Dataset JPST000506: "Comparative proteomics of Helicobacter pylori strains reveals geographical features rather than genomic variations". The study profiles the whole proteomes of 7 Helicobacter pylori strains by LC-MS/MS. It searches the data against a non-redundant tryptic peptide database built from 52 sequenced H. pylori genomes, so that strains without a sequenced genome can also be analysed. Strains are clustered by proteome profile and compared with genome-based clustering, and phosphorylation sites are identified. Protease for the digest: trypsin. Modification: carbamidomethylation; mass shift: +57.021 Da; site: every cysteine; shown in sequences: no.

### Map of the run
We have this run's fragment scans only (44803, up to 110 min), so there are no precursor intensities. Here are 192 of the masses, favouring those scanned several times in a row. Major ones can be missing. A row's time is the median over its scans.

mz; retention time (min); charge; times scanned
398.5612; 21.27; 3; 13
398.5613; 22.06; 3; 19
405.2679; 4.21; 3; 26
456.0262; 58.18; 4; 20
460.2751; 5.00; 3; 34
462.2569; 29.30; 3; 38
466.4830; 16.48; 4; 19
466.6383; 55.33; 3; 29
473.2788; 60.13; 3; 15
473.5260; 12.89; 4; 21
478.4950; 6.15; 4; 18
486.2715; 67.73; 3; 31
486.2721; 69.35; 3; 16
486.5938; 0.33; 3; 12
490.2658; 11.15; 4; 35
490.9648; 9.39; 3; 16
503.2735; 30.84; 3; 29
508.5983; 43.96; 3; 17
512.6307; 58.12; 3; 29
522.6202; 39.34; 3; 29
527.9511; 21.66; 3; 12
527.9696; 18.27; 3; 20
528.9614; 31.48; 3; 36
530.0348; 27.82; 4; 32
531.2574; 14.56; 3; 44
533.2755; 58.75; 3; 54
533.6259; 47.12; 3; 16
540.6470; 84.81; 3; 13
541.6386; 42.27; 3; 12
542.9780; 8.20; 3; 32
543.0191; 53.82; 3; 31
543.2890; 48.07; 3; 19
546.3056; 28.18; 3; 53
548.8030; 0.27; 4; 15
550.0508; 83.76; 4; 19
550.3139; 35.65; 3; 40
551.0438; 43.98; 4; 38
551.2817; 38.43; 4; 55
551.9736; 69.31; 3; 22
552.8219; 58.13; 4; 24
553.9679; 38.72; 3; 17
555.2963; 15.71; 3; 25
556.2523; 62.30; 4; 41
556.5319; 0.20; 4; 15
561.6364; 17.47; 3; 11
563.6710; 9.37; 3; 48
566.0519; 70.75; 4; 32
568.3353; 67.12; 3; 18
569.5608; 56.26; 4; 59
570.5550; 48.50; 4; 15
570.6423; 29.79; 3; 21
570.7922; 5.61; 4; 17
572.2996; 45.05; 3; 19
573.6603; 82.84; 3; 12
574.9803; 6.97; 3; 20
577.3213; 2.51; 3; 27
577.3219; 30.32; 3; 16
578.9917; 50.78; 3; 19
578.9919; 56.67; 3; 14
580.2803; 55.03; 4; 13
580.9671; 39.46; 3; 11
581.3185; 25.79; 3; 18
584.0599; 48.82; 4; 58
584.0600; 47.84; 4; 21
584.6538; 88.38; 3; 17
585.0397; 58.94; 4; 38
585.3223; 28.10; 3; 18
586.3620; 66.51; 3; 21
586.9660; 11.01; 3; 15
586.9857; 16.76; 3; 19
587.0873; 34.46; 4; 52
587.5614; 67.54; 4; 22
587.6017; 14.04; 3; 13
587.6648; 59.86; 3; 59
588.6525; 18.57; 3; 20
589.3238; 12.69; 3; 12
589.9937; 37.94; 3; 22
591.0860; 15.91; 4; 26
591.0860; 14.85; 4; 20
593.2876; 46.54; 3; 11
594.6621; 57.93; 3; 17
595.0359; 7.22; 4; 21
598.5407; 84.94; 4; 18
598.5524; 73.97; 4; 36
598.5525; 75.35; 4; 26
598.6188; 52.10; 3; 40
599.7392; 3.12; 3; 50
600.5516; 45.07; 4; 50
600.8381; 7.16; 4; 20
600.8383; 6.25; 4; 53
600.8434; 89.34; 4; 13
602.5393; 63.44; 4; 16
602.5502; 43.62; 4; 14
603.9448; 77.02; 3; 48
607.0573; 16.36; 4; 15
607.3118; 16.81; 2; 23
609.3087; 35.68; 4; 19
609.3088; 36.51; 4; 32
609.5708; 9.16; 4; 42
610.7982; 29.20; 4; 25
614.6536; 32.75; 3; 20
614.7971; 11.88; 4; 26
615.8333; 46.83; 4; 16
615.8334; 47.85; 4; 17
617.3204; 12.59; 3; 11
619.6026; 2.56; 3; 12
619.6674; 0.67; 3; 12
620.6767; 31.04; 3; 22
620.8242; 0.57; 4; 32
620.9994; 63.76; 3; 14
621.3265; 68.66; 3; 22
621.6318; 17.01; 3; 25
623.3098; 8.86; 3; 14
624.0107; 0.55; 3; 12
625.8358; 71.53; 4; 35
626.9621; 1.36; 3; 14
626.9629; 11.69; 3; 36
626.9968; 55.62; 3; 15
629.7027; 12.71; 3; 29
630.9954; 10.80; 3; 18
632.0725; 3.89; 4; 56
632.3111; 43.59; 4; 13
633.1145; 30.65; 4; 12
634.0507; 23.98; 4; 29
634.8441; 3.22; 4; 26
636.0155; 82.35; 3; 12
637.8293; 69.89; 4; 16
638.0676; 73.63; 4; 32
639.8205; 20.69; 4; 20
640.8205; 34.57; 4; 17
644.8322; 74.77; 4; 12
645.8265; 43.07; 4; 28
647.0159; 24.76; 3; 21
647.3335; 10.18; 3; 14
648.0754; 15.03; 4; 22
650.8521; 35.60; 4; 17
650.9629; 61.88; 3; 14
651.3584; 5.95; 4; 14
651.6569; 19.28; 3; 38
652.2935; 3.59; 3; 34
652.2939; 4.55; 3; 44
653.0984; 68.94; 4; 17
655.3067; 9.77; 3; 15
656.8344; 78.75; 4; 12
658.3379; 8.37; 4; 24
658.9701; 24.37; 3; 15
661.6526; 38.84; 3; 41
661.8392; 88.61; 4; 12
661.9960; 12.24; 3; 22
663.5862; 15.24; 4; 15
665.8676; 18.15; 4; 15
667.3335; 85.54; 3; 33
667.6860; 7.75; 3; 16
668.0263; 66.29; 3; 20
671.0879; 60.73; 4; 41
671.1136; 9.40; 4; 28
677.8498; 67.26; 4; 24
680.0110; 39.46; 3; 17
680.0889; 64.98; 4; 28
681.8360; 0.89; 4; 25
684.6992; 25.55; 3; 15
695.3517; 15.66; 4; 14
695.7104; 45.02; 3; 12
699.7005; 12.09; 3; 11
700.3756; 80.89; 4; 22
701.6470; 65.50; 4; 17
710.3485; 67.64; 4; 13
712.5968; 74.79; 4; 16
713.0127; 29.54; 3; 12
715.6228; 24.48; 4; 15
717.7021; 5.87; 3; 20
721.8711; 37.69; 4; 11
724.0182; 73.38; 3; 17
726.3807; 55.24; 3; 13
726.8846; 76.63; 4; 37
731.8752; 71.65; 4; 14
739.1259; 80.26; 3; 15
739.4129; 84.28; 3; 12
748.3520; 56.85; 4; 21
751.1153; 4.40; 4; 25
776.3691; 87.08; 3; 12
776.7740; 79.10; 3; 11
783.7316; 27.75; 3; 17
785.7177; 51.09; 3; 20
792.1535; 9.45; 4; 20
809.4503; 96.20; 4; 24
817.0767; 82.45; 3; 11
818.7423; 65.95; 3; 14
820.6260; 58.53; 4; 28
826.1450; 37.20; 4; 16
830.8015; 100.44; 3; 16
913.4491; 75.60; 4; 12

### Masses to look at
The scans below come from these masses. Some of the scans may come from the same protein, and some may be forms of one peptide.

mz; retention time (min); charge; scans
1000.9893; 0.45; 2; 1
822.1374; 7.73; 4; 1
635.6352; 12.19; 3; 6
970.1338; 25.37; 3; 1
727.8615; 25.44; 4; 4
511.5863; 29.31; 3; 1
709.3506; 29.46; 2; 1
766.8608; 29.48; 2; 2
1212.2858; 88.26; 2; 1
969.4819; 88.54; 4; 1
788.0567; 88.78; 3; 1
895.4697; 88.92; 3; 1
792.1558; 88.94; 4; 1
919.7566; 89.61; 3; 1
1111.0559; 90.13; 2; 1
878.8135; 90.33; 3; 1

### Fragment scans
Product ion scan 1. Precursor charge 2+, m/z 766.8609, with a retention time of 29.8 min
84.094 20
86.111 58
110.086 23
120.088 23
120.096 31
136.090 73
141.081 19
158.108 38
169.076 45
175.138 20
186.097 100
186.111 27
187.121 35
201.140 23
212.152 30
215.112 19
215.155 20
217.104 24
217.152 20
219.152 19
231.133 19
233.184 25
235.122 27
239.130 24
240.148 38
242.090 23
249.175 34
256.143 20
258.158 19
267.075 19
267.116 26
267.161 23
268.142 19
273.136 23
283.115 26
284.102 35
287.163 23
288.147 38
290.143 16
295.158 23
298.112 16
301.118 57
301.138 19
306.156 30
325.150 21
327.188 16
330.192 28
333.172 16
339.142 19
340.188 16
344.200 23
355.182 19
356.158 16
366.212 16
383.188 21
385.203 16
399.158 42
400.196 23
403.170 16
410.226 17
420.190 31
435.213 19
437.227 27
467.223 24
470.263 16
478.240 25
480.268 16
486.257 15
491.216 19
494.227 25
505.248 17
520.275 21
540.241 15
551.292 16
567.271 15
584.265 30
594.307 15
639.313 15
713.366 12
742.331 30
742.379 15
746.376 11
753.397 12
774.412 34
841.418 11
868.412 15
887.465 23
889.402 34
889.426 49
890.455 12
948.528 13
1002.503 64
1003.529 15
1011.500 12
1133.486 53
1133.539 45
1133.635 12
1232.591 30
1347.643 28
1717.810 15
Identified fragments:
| m/z | ion |
|---|---|
| 1002.503 | y8 |
| 301.118 | b3 |
| 889.426 | y7 |
| 1133.539 | y9 |
| 420.190 | y3-NH3 |
| 742.331 | y6 |
| 584.265 | y4 |
| 1232.591 | y10 |
| 1347.643 | y11 |
| 437.227 | y3 |
| 400.196 | b4 |
| 290.143 | y2 |
| 567.271 | y9++ |
Matches:
* NADVMLFSAFFRD (99%)
Source protein: Oxidoreductase (B0X41_05715, A0AB36KED2)

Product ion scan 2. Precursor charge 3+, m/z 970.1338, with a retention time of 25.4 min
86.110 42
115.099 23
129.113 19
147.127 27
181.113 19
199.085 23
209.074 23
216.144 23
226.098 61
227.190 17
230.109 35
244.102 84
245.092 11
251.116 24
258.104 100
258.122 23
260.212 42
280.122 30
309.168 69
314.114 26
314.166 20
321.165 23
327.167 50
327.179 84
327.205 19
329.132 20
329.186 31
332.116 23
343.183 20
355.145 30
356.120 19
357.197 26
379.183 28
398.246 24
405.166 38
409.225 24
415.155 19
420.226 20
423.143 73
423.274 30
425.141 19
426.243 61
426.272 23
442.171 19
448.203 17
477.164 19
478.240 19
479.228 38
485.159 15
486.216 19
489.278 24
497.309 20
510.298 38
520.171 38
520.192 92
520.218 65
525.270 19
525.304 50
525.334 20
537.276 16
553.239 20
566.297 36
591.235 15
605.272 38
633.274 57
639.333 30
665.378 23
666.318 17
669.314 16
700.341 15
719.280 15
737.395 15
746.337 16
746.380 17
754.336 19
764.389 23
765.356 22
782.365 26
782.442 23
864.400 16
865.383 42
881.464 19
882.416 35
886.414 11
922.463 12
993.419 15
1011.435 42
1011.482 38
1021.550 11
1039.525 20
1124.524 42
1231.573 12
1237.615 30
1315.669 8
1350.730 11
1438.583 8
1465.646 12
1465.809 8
Identified fragments:
| m/z | ion |
|---|---|
| 520.192 | internal PCFD |
| 244.102 | b2 |
| 633.274 | internal PCFDL |
| 525.304 | internal PTQVV |
| 327.167 | internal PTQ |
| 865.383 | y7-NH3 |
| 1124.524 | y9 |
| 510.298 | y4 |
| 1011.482 | y8 |
| 882.416 | y7 |
| 329.186 | a3 |
| 639.333 | y5 |
| 423.274 | y3 |
| 1237.615 | y10 |
| 764.389 | b7-H2O |
| 765.356 | b7-NH3 |
| 1039.525 | b10 |
| 329.132 | internal APC |
| 486.216 | internal IEQD |
| 754.336 | y6 |
| 327.205 | internal QVV |
| 881.464 | b8 |
| 666.318 | b6-NH3 |
| 864.400 | y7-H2O |
| 537.276 | b5-H2O |
| 993.419 | y8-H2O |
| 1350.730 | y11 |
| 1021.550 | b10-H2O |
Matches:
* ENIPTQVVSAPCFDLLIEQDESYLK (99%)
Source protein: Transketolase (BB406_02170, A0AAE5NZV5)

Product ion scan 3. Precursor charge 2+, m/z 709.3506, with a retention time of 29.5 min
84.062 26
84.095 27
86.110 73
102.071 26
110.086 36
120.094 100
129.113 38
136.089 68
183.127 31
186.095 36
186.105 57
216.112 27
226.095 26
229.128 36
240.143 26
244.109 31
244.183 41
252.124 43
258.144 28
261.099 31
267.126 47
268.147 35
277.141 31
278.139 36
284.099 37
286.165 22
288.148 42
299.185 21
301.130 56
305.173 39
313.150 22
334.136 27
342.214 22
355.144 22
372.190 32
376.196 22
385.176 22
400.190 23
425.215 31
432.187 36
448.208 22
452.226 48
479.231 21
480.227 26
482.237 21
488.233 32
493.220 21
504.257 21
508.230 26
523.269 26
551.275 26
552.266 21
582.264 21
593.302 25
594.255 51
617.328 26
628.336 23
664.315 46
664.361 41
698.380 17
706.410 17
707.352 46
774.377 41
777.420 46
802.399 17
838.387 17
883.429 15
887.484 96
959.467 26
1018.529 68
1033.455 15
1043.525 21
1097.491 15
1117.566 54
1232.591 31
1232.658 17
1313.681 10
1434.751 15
Against scan 1, this peptide measures about 115.02 Da lighter. Shared peaks include that scan's b4. Moved by the same mass: that scan's y8 to 887.484 (y7 here), y9 to 1018.529 (y8 here), y10 to 1117.566 (y9 here).
Identified fragments:
| m/z | ion |
|---|---|
| 887.484 | y7 |
| 1018.529 | y8 |
| 1117.566 | y9 |
| 452.226 | y3-NH3 |
| 774.377 | y6 |
| 129.113 | imm. R |
| 372.190 | a4 |
| 1232.591 | y10 |
| 523.269 | y4-NH3 |
| 400.190 | b4 |
Matches:
* NADVMLFSAFFR (90%)
Source protein: Oxidoreductase (B0X41_05715, A0AB36KED2)

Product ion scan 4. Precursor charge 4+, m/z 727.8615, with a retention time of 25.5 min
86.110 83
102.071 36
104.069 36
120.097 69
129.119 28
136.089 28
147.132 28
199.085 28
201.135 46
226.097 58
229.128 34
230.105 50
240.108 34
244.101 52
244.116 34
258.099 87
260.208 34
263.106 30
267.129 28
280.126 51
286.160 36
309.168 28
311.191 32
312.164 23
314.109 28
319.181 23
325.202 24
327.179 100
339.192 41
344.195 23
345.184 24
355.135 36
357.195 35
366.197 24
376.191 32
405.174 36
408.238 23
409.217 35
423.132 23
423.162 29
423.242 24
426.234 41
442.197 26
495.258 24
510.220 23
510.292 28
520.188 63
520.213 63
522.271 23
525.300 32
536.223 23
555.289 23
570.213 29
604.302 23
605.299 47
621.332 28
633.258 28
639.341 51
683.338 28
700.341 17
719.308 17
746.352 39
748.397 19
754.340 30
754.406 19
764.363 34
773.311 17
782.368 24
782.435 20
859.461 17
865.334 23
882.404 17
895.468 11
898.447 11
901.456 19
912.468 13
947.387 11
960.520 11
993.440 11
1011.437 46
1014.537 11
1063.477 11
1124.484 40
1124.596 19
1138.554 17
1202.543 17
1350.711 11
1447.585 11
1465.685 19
The same neutral mass as scan 2, at another charge and at about the same time. Shared peaks include that scan's b2, y4, y5, y6, y7 and y11.
Identified fragments:
| m/z | ion |
|---|---|
| 244.101 | b2 |
| 639.341 | y5 |
| 1011.437 | y8 |
| 754.340 | y6 |
| 510.292 | y4 |
| 621.332 | y5-H2O |
| 683.338 | b6 |
| 555.289 | b5 |
| 782.435 | b7 |
| 754.406 | a7 |
| 1465.685 | y12 |
| 882.404 | y7 |
| 993.440 | y8-H2O |
| 1350.711 | y11 |
Matches:
* ENIPTQVVSAPCFDLLIEQDESYLK (90%)
Source protein: Transketolase (BB406_02170, A0AAE5NZV5)

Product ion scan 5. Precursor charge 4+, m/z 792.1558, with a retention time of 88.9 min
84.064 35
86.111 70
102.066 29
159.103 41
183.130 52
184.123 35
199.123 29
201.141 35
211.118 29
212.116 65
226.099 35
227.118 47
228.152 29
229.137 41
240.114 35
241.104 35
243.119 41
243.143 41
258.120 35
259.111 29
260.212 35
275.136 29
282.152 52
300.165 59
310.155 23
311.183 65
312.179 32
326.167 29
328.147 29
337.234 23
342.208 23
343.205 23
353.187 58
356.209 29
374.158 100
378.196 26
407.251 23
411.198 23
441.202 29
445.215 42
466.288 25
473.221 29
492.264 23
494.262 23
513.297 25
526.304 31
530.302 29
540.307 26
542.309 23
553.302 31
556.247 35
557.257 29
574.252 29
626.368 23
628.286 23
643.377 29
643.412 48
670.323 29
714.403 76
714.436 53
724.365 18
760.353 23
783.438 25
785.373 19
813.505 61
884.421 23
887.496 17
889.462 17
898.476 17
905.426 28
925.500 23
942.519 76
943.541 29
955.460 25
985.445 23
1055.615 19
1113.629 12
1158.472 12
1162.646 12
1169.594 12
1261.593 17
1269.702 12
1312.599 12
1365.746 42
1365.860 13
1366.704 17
Identified fragments:
| m/z | ion |
|---|---|
| 942.519 | y8 |
| 813.505 | y7 |
| 353.187 | b3-H2O |
| 714.436 | y6 |
| 1365.746 | y12 |
| 670.323 | b6 |
| 530.302 | y4 |
| 643.377 | y5 |
| 513.297 | y4-NH3 |
| 783.438 | b7 |
| 343.205 | a3 |
| 925.500 | y8-NH3 |
| 407.251 | y7++ |
| 626.368 | y5-NH3 |
| 1055.615 | y9 |
Matches:
* EQLLDAIWEEPEM[Oxidation]VTPNVIEVAINQIR (90%)
Source protein: Chemotaxis protein CheY (AA973_01960, A0A1A9HAR0)

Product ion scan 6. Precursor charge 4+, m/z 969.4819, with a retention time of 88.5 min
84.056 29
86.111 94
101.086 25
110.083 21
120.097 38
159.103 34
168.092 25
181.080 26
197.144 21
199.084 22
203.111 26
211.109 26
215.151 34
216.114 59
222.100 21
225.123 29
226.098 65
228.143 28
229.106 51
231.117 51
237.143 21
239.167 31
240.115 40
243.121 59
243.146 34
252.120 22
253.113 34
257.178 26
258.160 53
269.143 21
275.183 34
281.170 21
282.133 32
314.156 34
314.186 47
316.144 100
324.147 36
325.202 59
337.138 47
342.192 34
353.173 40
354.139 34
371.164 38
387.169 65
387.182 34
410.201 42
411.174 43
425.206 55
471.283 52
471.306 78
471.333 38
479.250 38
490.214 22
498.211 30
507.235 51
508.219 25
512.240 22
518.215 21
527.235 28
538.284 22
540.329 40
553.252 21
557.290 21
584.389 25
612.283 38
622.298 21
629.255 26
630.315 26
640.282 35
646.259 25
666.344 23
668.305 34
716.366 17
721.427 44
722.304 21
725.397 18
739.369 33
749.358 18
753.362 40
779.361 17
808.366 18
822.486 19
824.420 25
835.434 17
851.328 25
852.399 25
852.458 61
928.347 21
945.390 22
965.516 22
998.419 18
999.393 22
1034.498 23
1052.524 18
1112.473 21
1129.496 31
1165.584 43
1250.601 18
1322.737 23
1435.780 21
Identified fragments:
| m/z | ion |
|---|---|
| 387.169 | b3 |
| 471.283 | y4 |
| 721.427 | y6 |
| 1129.496 | b10 |
| 629.255 | b5-NH3 |
| 584.389 | y5 |
| 646.259 | b5 |
| 1322.737 | y11 |
| 945.390 | b8 |
| 490.214 | a4 |
| 999.393 | b9-NH3 |
| 1435.780 | y12 |
| 518.215 | b4 |
| 928.347 | b8-NH3 |
| 1112.473 | b10-NH3 |
| 822.486 | y7 |
| 998.419 | b9-H2O |
Matches:
* WEAMQQNGALLQNALTENNIAEIVSQWTHIPVQK (90%)
Source protein: Chaperone protein ClpB (clpB, P71404)

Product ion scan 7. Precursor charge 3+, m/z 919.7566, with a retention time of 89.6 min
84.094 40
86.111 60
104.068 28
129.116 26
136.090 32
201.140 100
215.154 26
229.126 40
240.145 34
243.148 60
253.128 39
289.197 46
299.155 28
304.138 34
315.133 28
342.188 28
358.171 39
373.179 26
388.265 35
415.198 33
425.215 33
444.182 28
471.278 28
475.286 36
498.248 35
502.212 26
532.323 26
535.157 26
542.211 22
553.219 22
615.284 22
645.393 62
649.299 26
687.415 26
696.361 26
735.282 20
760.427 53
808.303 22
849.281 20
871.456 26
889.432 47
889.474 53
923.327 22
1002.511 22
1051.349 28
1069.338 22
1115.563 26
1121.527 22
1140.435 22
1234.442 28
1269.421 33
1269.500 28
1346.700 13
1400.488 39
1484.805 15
Identified fragments:
| m/z | ion |
|---|---|
| 645.393 | y7 |
| 760.427 | y8 |
| 889.474 | y9 |
| 289.197 | y3 |
| 1400.488 | b13 |
| 475.286 | y5 |
| 388.265 | y4 |
| 444.182 | internal NEAE |
| 315.133 | internal NEA |
| 1269.500 | b12 |
| 871.456 | y9-H2O |
| 373.179 | internal DIGS |
| 532.323 | y6 |
| 808.303 | b8-H2O |
| 923.327 | b9-NH3 |
| 1002.511 | y10 |
| 1140.435 | b11 |
Matches:
* AAGTSFCMNEAEMIELIEDIGSVAAK (90%)
Source protein: Cyclic dehypoxanthine futalosine synthase (mqnC, A0A438PUC9)

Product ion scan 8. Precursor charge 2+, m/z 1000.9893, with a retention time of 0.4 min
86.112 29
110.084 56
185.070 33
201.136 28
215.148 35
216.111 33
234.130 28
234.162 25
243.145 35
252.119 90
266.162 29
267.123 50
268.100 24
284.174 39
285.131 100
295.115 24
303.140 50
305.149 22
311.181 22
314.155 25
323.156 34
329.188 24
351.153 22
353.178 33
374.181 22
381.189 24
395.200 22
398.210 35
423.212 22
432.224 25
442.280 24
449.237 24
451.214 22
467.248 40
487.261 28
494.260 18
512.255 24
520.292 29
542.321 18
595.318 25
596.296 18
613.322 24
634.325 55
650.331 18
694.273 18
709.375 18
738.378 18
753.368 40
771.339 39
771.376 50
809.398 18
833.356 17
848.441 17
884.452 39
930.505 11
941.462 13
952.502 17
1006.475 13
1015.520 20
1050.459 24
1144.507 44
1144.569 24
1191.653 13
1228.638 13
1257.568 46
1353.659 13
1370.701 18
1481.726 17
Identified fragments:
| m/z | ion |
|---|---|
| 285.131 | b3-H2O |
| 634.325 | y6 |
| 771.376 | y7 |
| 303.140 | b3 |
| 753.368 | y7-H2O |
| 884.452 | y8 |
| 398.210 | b4-H2O |
| 520.292 | y5 |
| 487.261 | internal IIEM |
| 432.224 | y4-NH3 |
| 1144.569 | y10 |
| 329.188 | internal LSQ |
| 449.237 | y4 |
| 613.322 | b6-H2O |
| 374.181 | internal IEM |
| 451.214 | internal HNAQ |
| 1015.520 | y9 |
| 1370.701 | y12 |
| 1481.726 | b13 |
| 1353.659 | y12-NH3 |
Matches:
* NSTLSQIIEMIHNAQSSK (99%)
Source protein: Copper-transporting ATPase (copA, O08462)

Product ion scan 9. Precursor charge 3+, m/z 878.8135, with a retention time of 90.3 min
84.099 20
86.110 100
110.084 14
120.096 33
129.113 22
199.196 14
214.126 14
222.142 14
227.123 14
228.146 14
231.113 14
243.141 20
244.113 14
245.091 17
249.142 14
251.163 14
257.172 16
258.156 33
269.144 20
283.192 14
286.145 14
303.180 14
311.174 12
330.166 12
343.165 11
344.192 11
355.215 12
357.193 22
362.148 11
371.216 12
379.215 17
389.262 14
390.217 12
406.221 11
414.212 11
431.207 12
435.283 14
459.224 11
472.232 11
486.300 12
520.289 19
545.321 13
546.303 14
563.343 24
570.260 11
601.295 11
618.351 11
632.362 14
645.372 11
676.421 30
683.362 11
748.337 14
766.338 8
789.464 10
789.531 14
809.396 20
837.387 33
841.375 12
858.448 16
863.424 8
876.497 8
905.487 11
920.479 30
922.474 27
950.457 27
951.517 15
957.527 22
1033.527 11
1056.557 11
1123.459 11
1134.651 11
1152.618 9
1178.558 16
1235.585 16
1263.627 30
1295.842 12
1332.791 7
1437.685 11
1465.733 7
Identified fragments:
| m/z | ion |
|---|---|
| 258.156 | a2 |
| 837.387 | b7 |
| 922.474 | a8 |
| 950.457 | b8 |
| 129.113 | imm. R |
| 957.527 | y8 |
| 243.141 | y4-NH3++ |
| 520.289 | y9-NH3++ |
| 858.448 | y7 |
| 1178.558 | b10 |
| 1235.585 | b11 |
| 748.337 | b6-H2O |
| 286.145 | b2 |
| 371.216 | y3-NH3 |
| 344.192 | internal MVI |
| 343.165 | internal REG |
| 1056.557 | y9 |
| 1437.685 | a13 |
| 1152.618 | y10-NH3 |
| 766.338 | b6 |
| 1465.733 | b13 |
Matches:
* EREGFFALLDGMVIVVNELNIQK (90%)
Source protein: DNA ligase (C2R72_03615, A0A2T6VLJ0)

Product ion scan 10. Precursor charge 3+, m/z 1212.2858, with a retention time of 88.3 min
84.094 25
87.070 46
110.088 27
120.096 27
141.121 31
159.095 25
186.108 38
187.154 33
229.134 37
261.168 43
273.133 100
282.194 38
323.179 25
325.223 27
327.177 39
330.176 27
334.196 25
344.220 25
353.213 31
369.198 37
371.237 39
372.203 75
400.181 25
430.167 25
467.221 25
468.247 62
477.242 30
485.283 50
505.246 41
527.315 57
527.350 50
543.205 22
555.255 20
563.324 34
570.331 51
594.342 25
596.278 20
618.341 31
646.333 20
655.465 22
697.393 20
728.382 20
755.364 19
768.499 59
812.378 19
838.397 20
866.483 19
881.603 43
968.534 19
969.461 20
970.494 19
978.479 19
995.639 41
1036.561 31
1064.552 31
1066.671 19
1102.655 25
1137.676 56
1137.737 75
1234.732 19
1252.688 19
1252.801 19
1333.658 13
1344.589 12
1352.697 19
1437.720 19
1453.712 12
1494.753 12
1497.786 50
Identified fragments:
| m/z | ion |
|---|---|
| 1137.737 | y11 |
| 468.247 | b5-NH3 |
| 768.499 | y7 |
| 527.315 | y5 |
| 1497.786 | y15 |
| 485.283 | b5 |
| 881.603 | y8 |
| 995.639 | y9 |
| 229.134 | y2-NH3 |
| 618.341 | y12-NH3++ |
| 353.213 | internal PALA |
| 728.382 | b7-NH3 |
| 1352.697 | b12 |
| 1066.671 | y10 |
| 1234.732 | y12-H2O |
| 1252.688 | y12 |
| 1453.712 | b13 |
Matches:
* SANVILFIDEIHTIVGAGASEGGMDAANILKPALAR (90%)
Source protein: Chaperone protein ClpB (clpB, P71404)

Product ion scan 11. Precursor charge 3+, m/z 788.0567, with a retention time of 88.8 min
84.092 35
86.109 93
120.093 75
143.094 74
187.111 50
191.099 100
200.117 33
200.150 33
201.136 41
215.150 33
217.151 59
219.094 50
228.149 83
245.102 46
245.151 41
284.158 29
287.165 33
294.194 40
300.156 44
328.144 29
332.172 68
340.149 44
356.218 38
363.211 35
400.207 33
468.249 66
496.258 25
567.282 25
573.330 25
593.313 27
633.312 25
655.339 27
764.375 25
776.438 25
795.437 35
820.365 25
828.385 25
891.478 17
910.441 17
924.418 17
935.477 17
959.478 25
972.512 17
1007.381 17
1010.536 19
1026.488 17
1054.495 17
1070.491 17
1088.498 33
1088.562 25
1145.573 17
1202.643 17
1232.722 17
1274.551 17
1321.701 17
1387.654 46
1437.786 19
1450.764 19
Identified fragments:
| m/z | ion |
|---|---|
| 332.172 | b3 |
| 1387.654 | y11 |
| 294.194 | y2 |
| 496.258 | y4 |
| 633.312 | y5 |
| 828.385 | y7-H2O |
| 959.478 | y8 |
| 1088.562 | b10 |
| 1026.488 | b18-NH3++ |
| 1070.491 | y9-H2O |
Matches:
* SMIMLNLGDLWELVNHSDFK (90%)
Source protein: a variant or close relative of Polyphosphate kinase (ppk, O25654)

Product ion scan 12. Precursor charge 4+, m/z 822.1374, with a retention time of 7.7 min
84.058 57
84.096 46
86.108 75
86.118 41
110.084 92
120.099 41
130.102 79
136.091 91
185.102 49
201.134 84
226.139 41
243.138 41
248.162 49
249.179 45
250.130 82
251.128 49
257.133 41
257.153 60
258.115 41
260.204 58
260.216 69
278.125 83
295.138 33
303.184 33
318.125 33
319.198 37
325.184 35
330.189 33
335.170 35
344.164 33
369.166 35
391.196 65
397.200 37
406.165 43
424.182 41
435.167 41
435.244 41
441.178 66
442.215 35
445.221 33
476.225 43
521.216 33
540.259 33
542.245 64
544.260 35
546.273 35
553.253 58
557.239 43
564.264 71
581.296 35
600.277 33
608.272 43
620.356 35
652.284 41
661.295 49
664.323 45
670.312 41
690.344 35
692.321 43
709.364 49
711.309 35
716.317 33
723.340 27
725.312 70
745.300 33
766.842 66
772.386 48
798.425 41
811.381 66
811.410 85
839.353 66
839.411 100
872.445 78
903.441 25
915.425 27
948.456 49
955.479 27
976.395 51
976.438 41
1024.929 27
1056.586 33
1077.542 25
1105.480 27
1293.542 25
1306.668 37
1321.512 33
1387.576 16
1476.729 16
Identified fragments:
| m/z | ion |
|---|---|
| 839.411 | b6 |
| 872.445 | y7 |
| 564.264 | b4 |
| 725.312 | b11++ |
| 811.381 | a6 |
| 441.178 | b10+++ |
| 766.842 | b12-H2O++ |
| 391.196 | internal IYN |
| 553.253 | b8++ |
| 248.162 | y2 |
| 661.295 | b10++ |
| 709.364 | y6 |
| 948.456 | a7 |
| 664.323 | a5 |
| 692.321 | b5 |
| 652.284 | b10-H2O++ |
| 976.438 | b7 |
| 319.198 | y3 |
| 1306.668 | y11 |
| 369.166 | b8+++ |
| 544.260 | b8-H2O++ |
| 1321.512 | b10 |
| 716.317 | b11-H2O++ |
| 1056.586 | y9 |
| 1024.929 | b17-H2O++ |
| 1105.480 | b8 |
Matches:
* RFMEQFHESEQTTTNISYAIYNYLATK (99%)
Source protein: Uncharacterized protein (HPKE_11170, A0A7G1HNH2)

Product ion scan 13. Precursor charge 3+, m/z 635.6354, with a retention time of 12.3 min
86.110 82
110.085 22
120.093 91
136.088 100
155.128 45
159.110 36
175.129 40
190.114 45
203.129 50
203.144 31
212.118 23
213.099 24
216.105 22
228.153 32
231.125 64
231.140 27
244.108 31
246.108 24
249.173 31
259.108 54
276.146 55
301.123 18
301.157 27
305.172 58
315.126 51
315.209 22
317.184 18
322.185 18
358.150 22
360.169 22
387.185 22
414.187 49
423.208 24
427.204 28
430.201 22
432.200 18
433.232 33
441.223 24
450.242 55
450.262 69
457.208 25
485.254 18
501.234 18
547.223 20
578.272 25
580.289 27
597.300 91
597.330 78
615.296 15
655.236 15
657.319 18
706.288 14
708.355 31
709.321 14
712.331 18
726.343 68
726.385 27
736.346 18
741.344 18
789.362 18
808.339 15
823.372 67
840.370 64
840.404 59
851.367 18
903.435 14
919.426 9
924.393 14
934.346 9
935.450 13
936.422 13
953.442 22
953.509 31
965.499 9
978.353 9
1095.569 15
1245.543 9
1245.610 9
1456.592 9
Identified fragments:
| m/z | ion |
|---|---|
| 597.300 | y5 |
| 726.343 | y6 |
| 823.372 | y7-NH3 |
| 231.125 | b2 |
| 840.404 | y7 |
| 305.172 | y2-NH3 |
| 450.242 | y4 |
| 203.129 | a2 |
| 414.187 | b4-H2O |
| 433.232 | y4-NH3 |
| 708.355 | y6-H2O |
| 953.509 | y8 |
| 580.289 | y5-NH3 |
| 301.157 | internal NSV |
| 213.099 | b2-H2O |
| 423.208 | internal FGAF |
| 430.201 | internal NSVE |
| 322.185 | y2 |
| 432.200 | b4 |
| 789.362 | b7 |
| 709.321 | y6-NH3 |
| 903.435 | y15++ |
| 935.450 | y8-H2O |
| 936.422 | y8-NH3 |
| 1245.610 | y10 |
Matches:
* VMNSVEEYLNEFGAFR (99%)
Source protein: PZ8b (BB406_05535, A0AAE5P049)

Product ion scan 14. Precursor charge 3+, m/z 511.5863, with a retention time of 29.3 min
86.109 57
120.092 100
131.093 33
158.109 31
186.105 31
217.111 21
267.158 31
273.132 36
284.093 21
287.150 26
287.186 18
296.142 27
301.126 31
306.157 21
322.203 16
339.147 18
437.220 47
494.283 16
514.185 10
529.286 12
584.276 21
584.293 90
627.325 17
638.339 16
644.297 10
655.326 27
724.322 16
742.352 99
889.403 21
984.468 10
The same neutral mass as scan 1, at another charge. Shared peaks include scan 1's b3, y3 and y4.
Identified fragments:
| m/z | ion |
|---|---|
| 742.352 | y6 |
| 437.220 | y3 |
| 301.126 | b3 |
| 655.326 | y5 |
| 284.093 | b3-NH3 |
| 584.276 | y4 |
| 889.403 | y7 |
| 724.322 | y6-H2O |
| 984.468 | y8-H2O |
| 514.185 | b5-NH3 |
| 644.297 | b6 |
Matches:
* NADVMLFSAFFRD (99%)
Source protein: Oxidoreductase (B0X41_05715, A0AB36KED2)

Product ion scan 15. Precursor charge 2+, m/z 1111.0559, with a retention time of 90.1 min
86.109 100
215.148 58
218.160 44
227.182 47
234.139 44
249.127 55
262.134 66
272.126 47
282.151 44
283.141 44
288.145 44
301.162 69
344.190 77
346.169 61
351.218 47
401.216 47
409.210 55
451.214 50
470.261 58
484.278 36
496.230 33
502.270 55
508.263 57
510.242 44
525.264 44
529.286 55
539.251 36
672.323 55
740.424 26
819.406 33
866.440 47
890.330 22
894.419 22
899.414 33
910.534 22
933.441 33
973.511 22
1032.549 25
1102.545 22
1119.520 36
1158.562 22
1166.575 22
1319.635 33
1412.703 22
Identified fragments:
| m/z | ion |
|---|---|
| 344.190 | b3-H2O |
| 529.286 | b5-H2O |
| 672.323 | y5 |
| 525.264 | y4 |
| 1119.520 | y9 |
| 819.406 | y6 |
| 933.441 | y7 |
| 1319.635 | y11 |
| 1032.549 | y8 |
| 1102.545 | prec-NH3++ |
Matches:
* LTFNALLESLSVNFFQSYK (90%)
Source protein: Periplasmic protein (HGK51_03405, A0ABD7CD27)

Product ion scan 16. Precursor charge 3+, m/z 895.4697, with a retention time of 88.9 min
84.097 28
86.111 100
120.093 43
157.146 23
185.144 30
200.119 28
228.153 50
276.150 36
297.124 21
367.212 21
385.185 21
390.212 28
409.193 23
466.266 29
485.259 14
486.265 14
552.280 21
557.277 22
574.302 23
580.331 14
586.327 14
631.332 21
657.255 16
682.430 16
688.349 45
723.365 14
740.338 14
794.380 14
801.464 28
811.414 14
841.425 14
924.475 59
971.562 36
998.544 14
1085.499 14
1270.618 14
Identified fragments:
| m/z | ion |
|---|---|
| 924.475 | b9 |
| 688.349 | y7 |
| 276.150 | y2 |
| 971.562 | y10 |
| 390.212 | y3 |
| 801.464 | y8 |
| 574.302 | y5 |
| 557.277 | y5-NH3 |
| 631.332 | y6 |
| 367.212 | b4-NH3 |
| 552.280 | b6-NH3 |
| 794.380 | b8-NH3 |
| 486.265 | y10++ |
| 811.414 | b8 |
| 1270.618 | b12 |
Matches:
* AIAQNAQNIFQALMQAGILGGLANEK (90%)
Source protein: a variant or close relative of Outer membrane protein (EGM89_07570, A0AB74KK80)

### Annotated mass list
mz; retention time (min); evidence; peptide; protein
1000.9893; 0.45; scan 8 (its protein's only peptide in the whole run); NSTLSQIIEMIHNAQSSK; copA (rests on one peptide)
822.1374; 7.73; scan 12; RFMEQFHESEQTTTNISYAIYNYLATK; Uncharacterized protein (A0A7G1HNH2)
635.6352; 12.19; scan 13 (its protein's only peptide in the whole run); VMNSVEEYLNEFGAFR; PZ8b (A0AAE5P049) (rests on one peptide)
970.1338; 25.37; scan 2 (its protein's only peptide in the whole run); ENIPTQVVSAPCFDLLIEQDESYLK; Transketolase (A0AAE5NZV5) (rests on one peptide)
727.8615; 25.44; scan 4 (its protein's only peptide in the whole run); ENIPTQVVSAPCFDLLIEQDESYLK; Transketolase (A0AAE5NZV5) (rests on one peptide)
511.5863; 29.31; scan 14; NADVMLFSAFFRD; Oxidoreductase (A0AB36KED2)
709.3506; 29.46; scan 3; NADVMLFSAFFR; Oxidoreductase (A0AB36KED2)
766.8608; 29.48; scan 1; NADVMLFSAFFRD; Oxidoreductase (A0AB36KED2)
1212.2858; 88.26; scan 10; SANVILFIDEIHTIVGAGASEGGMDAANILKPALAR; clpB
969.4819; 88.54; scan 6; WEAMQQNGALLQNALTENNIAEIVSQWTHIPVQK; clpB
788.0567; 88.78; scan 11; SMIMLNLGDLWELVNHSDFK; a variant or close relative of ppk
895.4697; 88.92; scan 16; AIAQNAQNIFQALMQAGILGGLANEK; a variant or close relative of Outer membrane protein (A0AB74KK80)
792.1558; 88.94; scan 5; EQLLDAIWEEPEM[Oxidation]VTPNVIEVAINQIR; Chemotaxis protein CheY (A0A1A9HAR0)
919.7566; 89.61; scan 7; AAGTSFCMNEAEMIELIEDIGSVAAK; mqnC
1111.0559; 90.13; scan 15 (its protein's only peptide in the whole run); LTFNALLESLSVNFFQSYK; Periplasmic protein (A0ABD7CD27) (rests on one peptide)
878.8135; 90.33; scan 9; EREGFFALLDGMVIVVNELNIQK; DNA ligase (A0A2T6VLJ0)

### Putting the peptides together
- Scans 1, 3 and 14: 2 peptides of Oxidoreductase (B0X41_05715, A0AB36KED2). These scans cover residues 398-410 of its 410 residues.
- Scans 6 and 10: 2 peptides of Chaperone protein ClpB (clpB, P71404). These scans cover residues 267-302 and 517-550 of its 856 residues.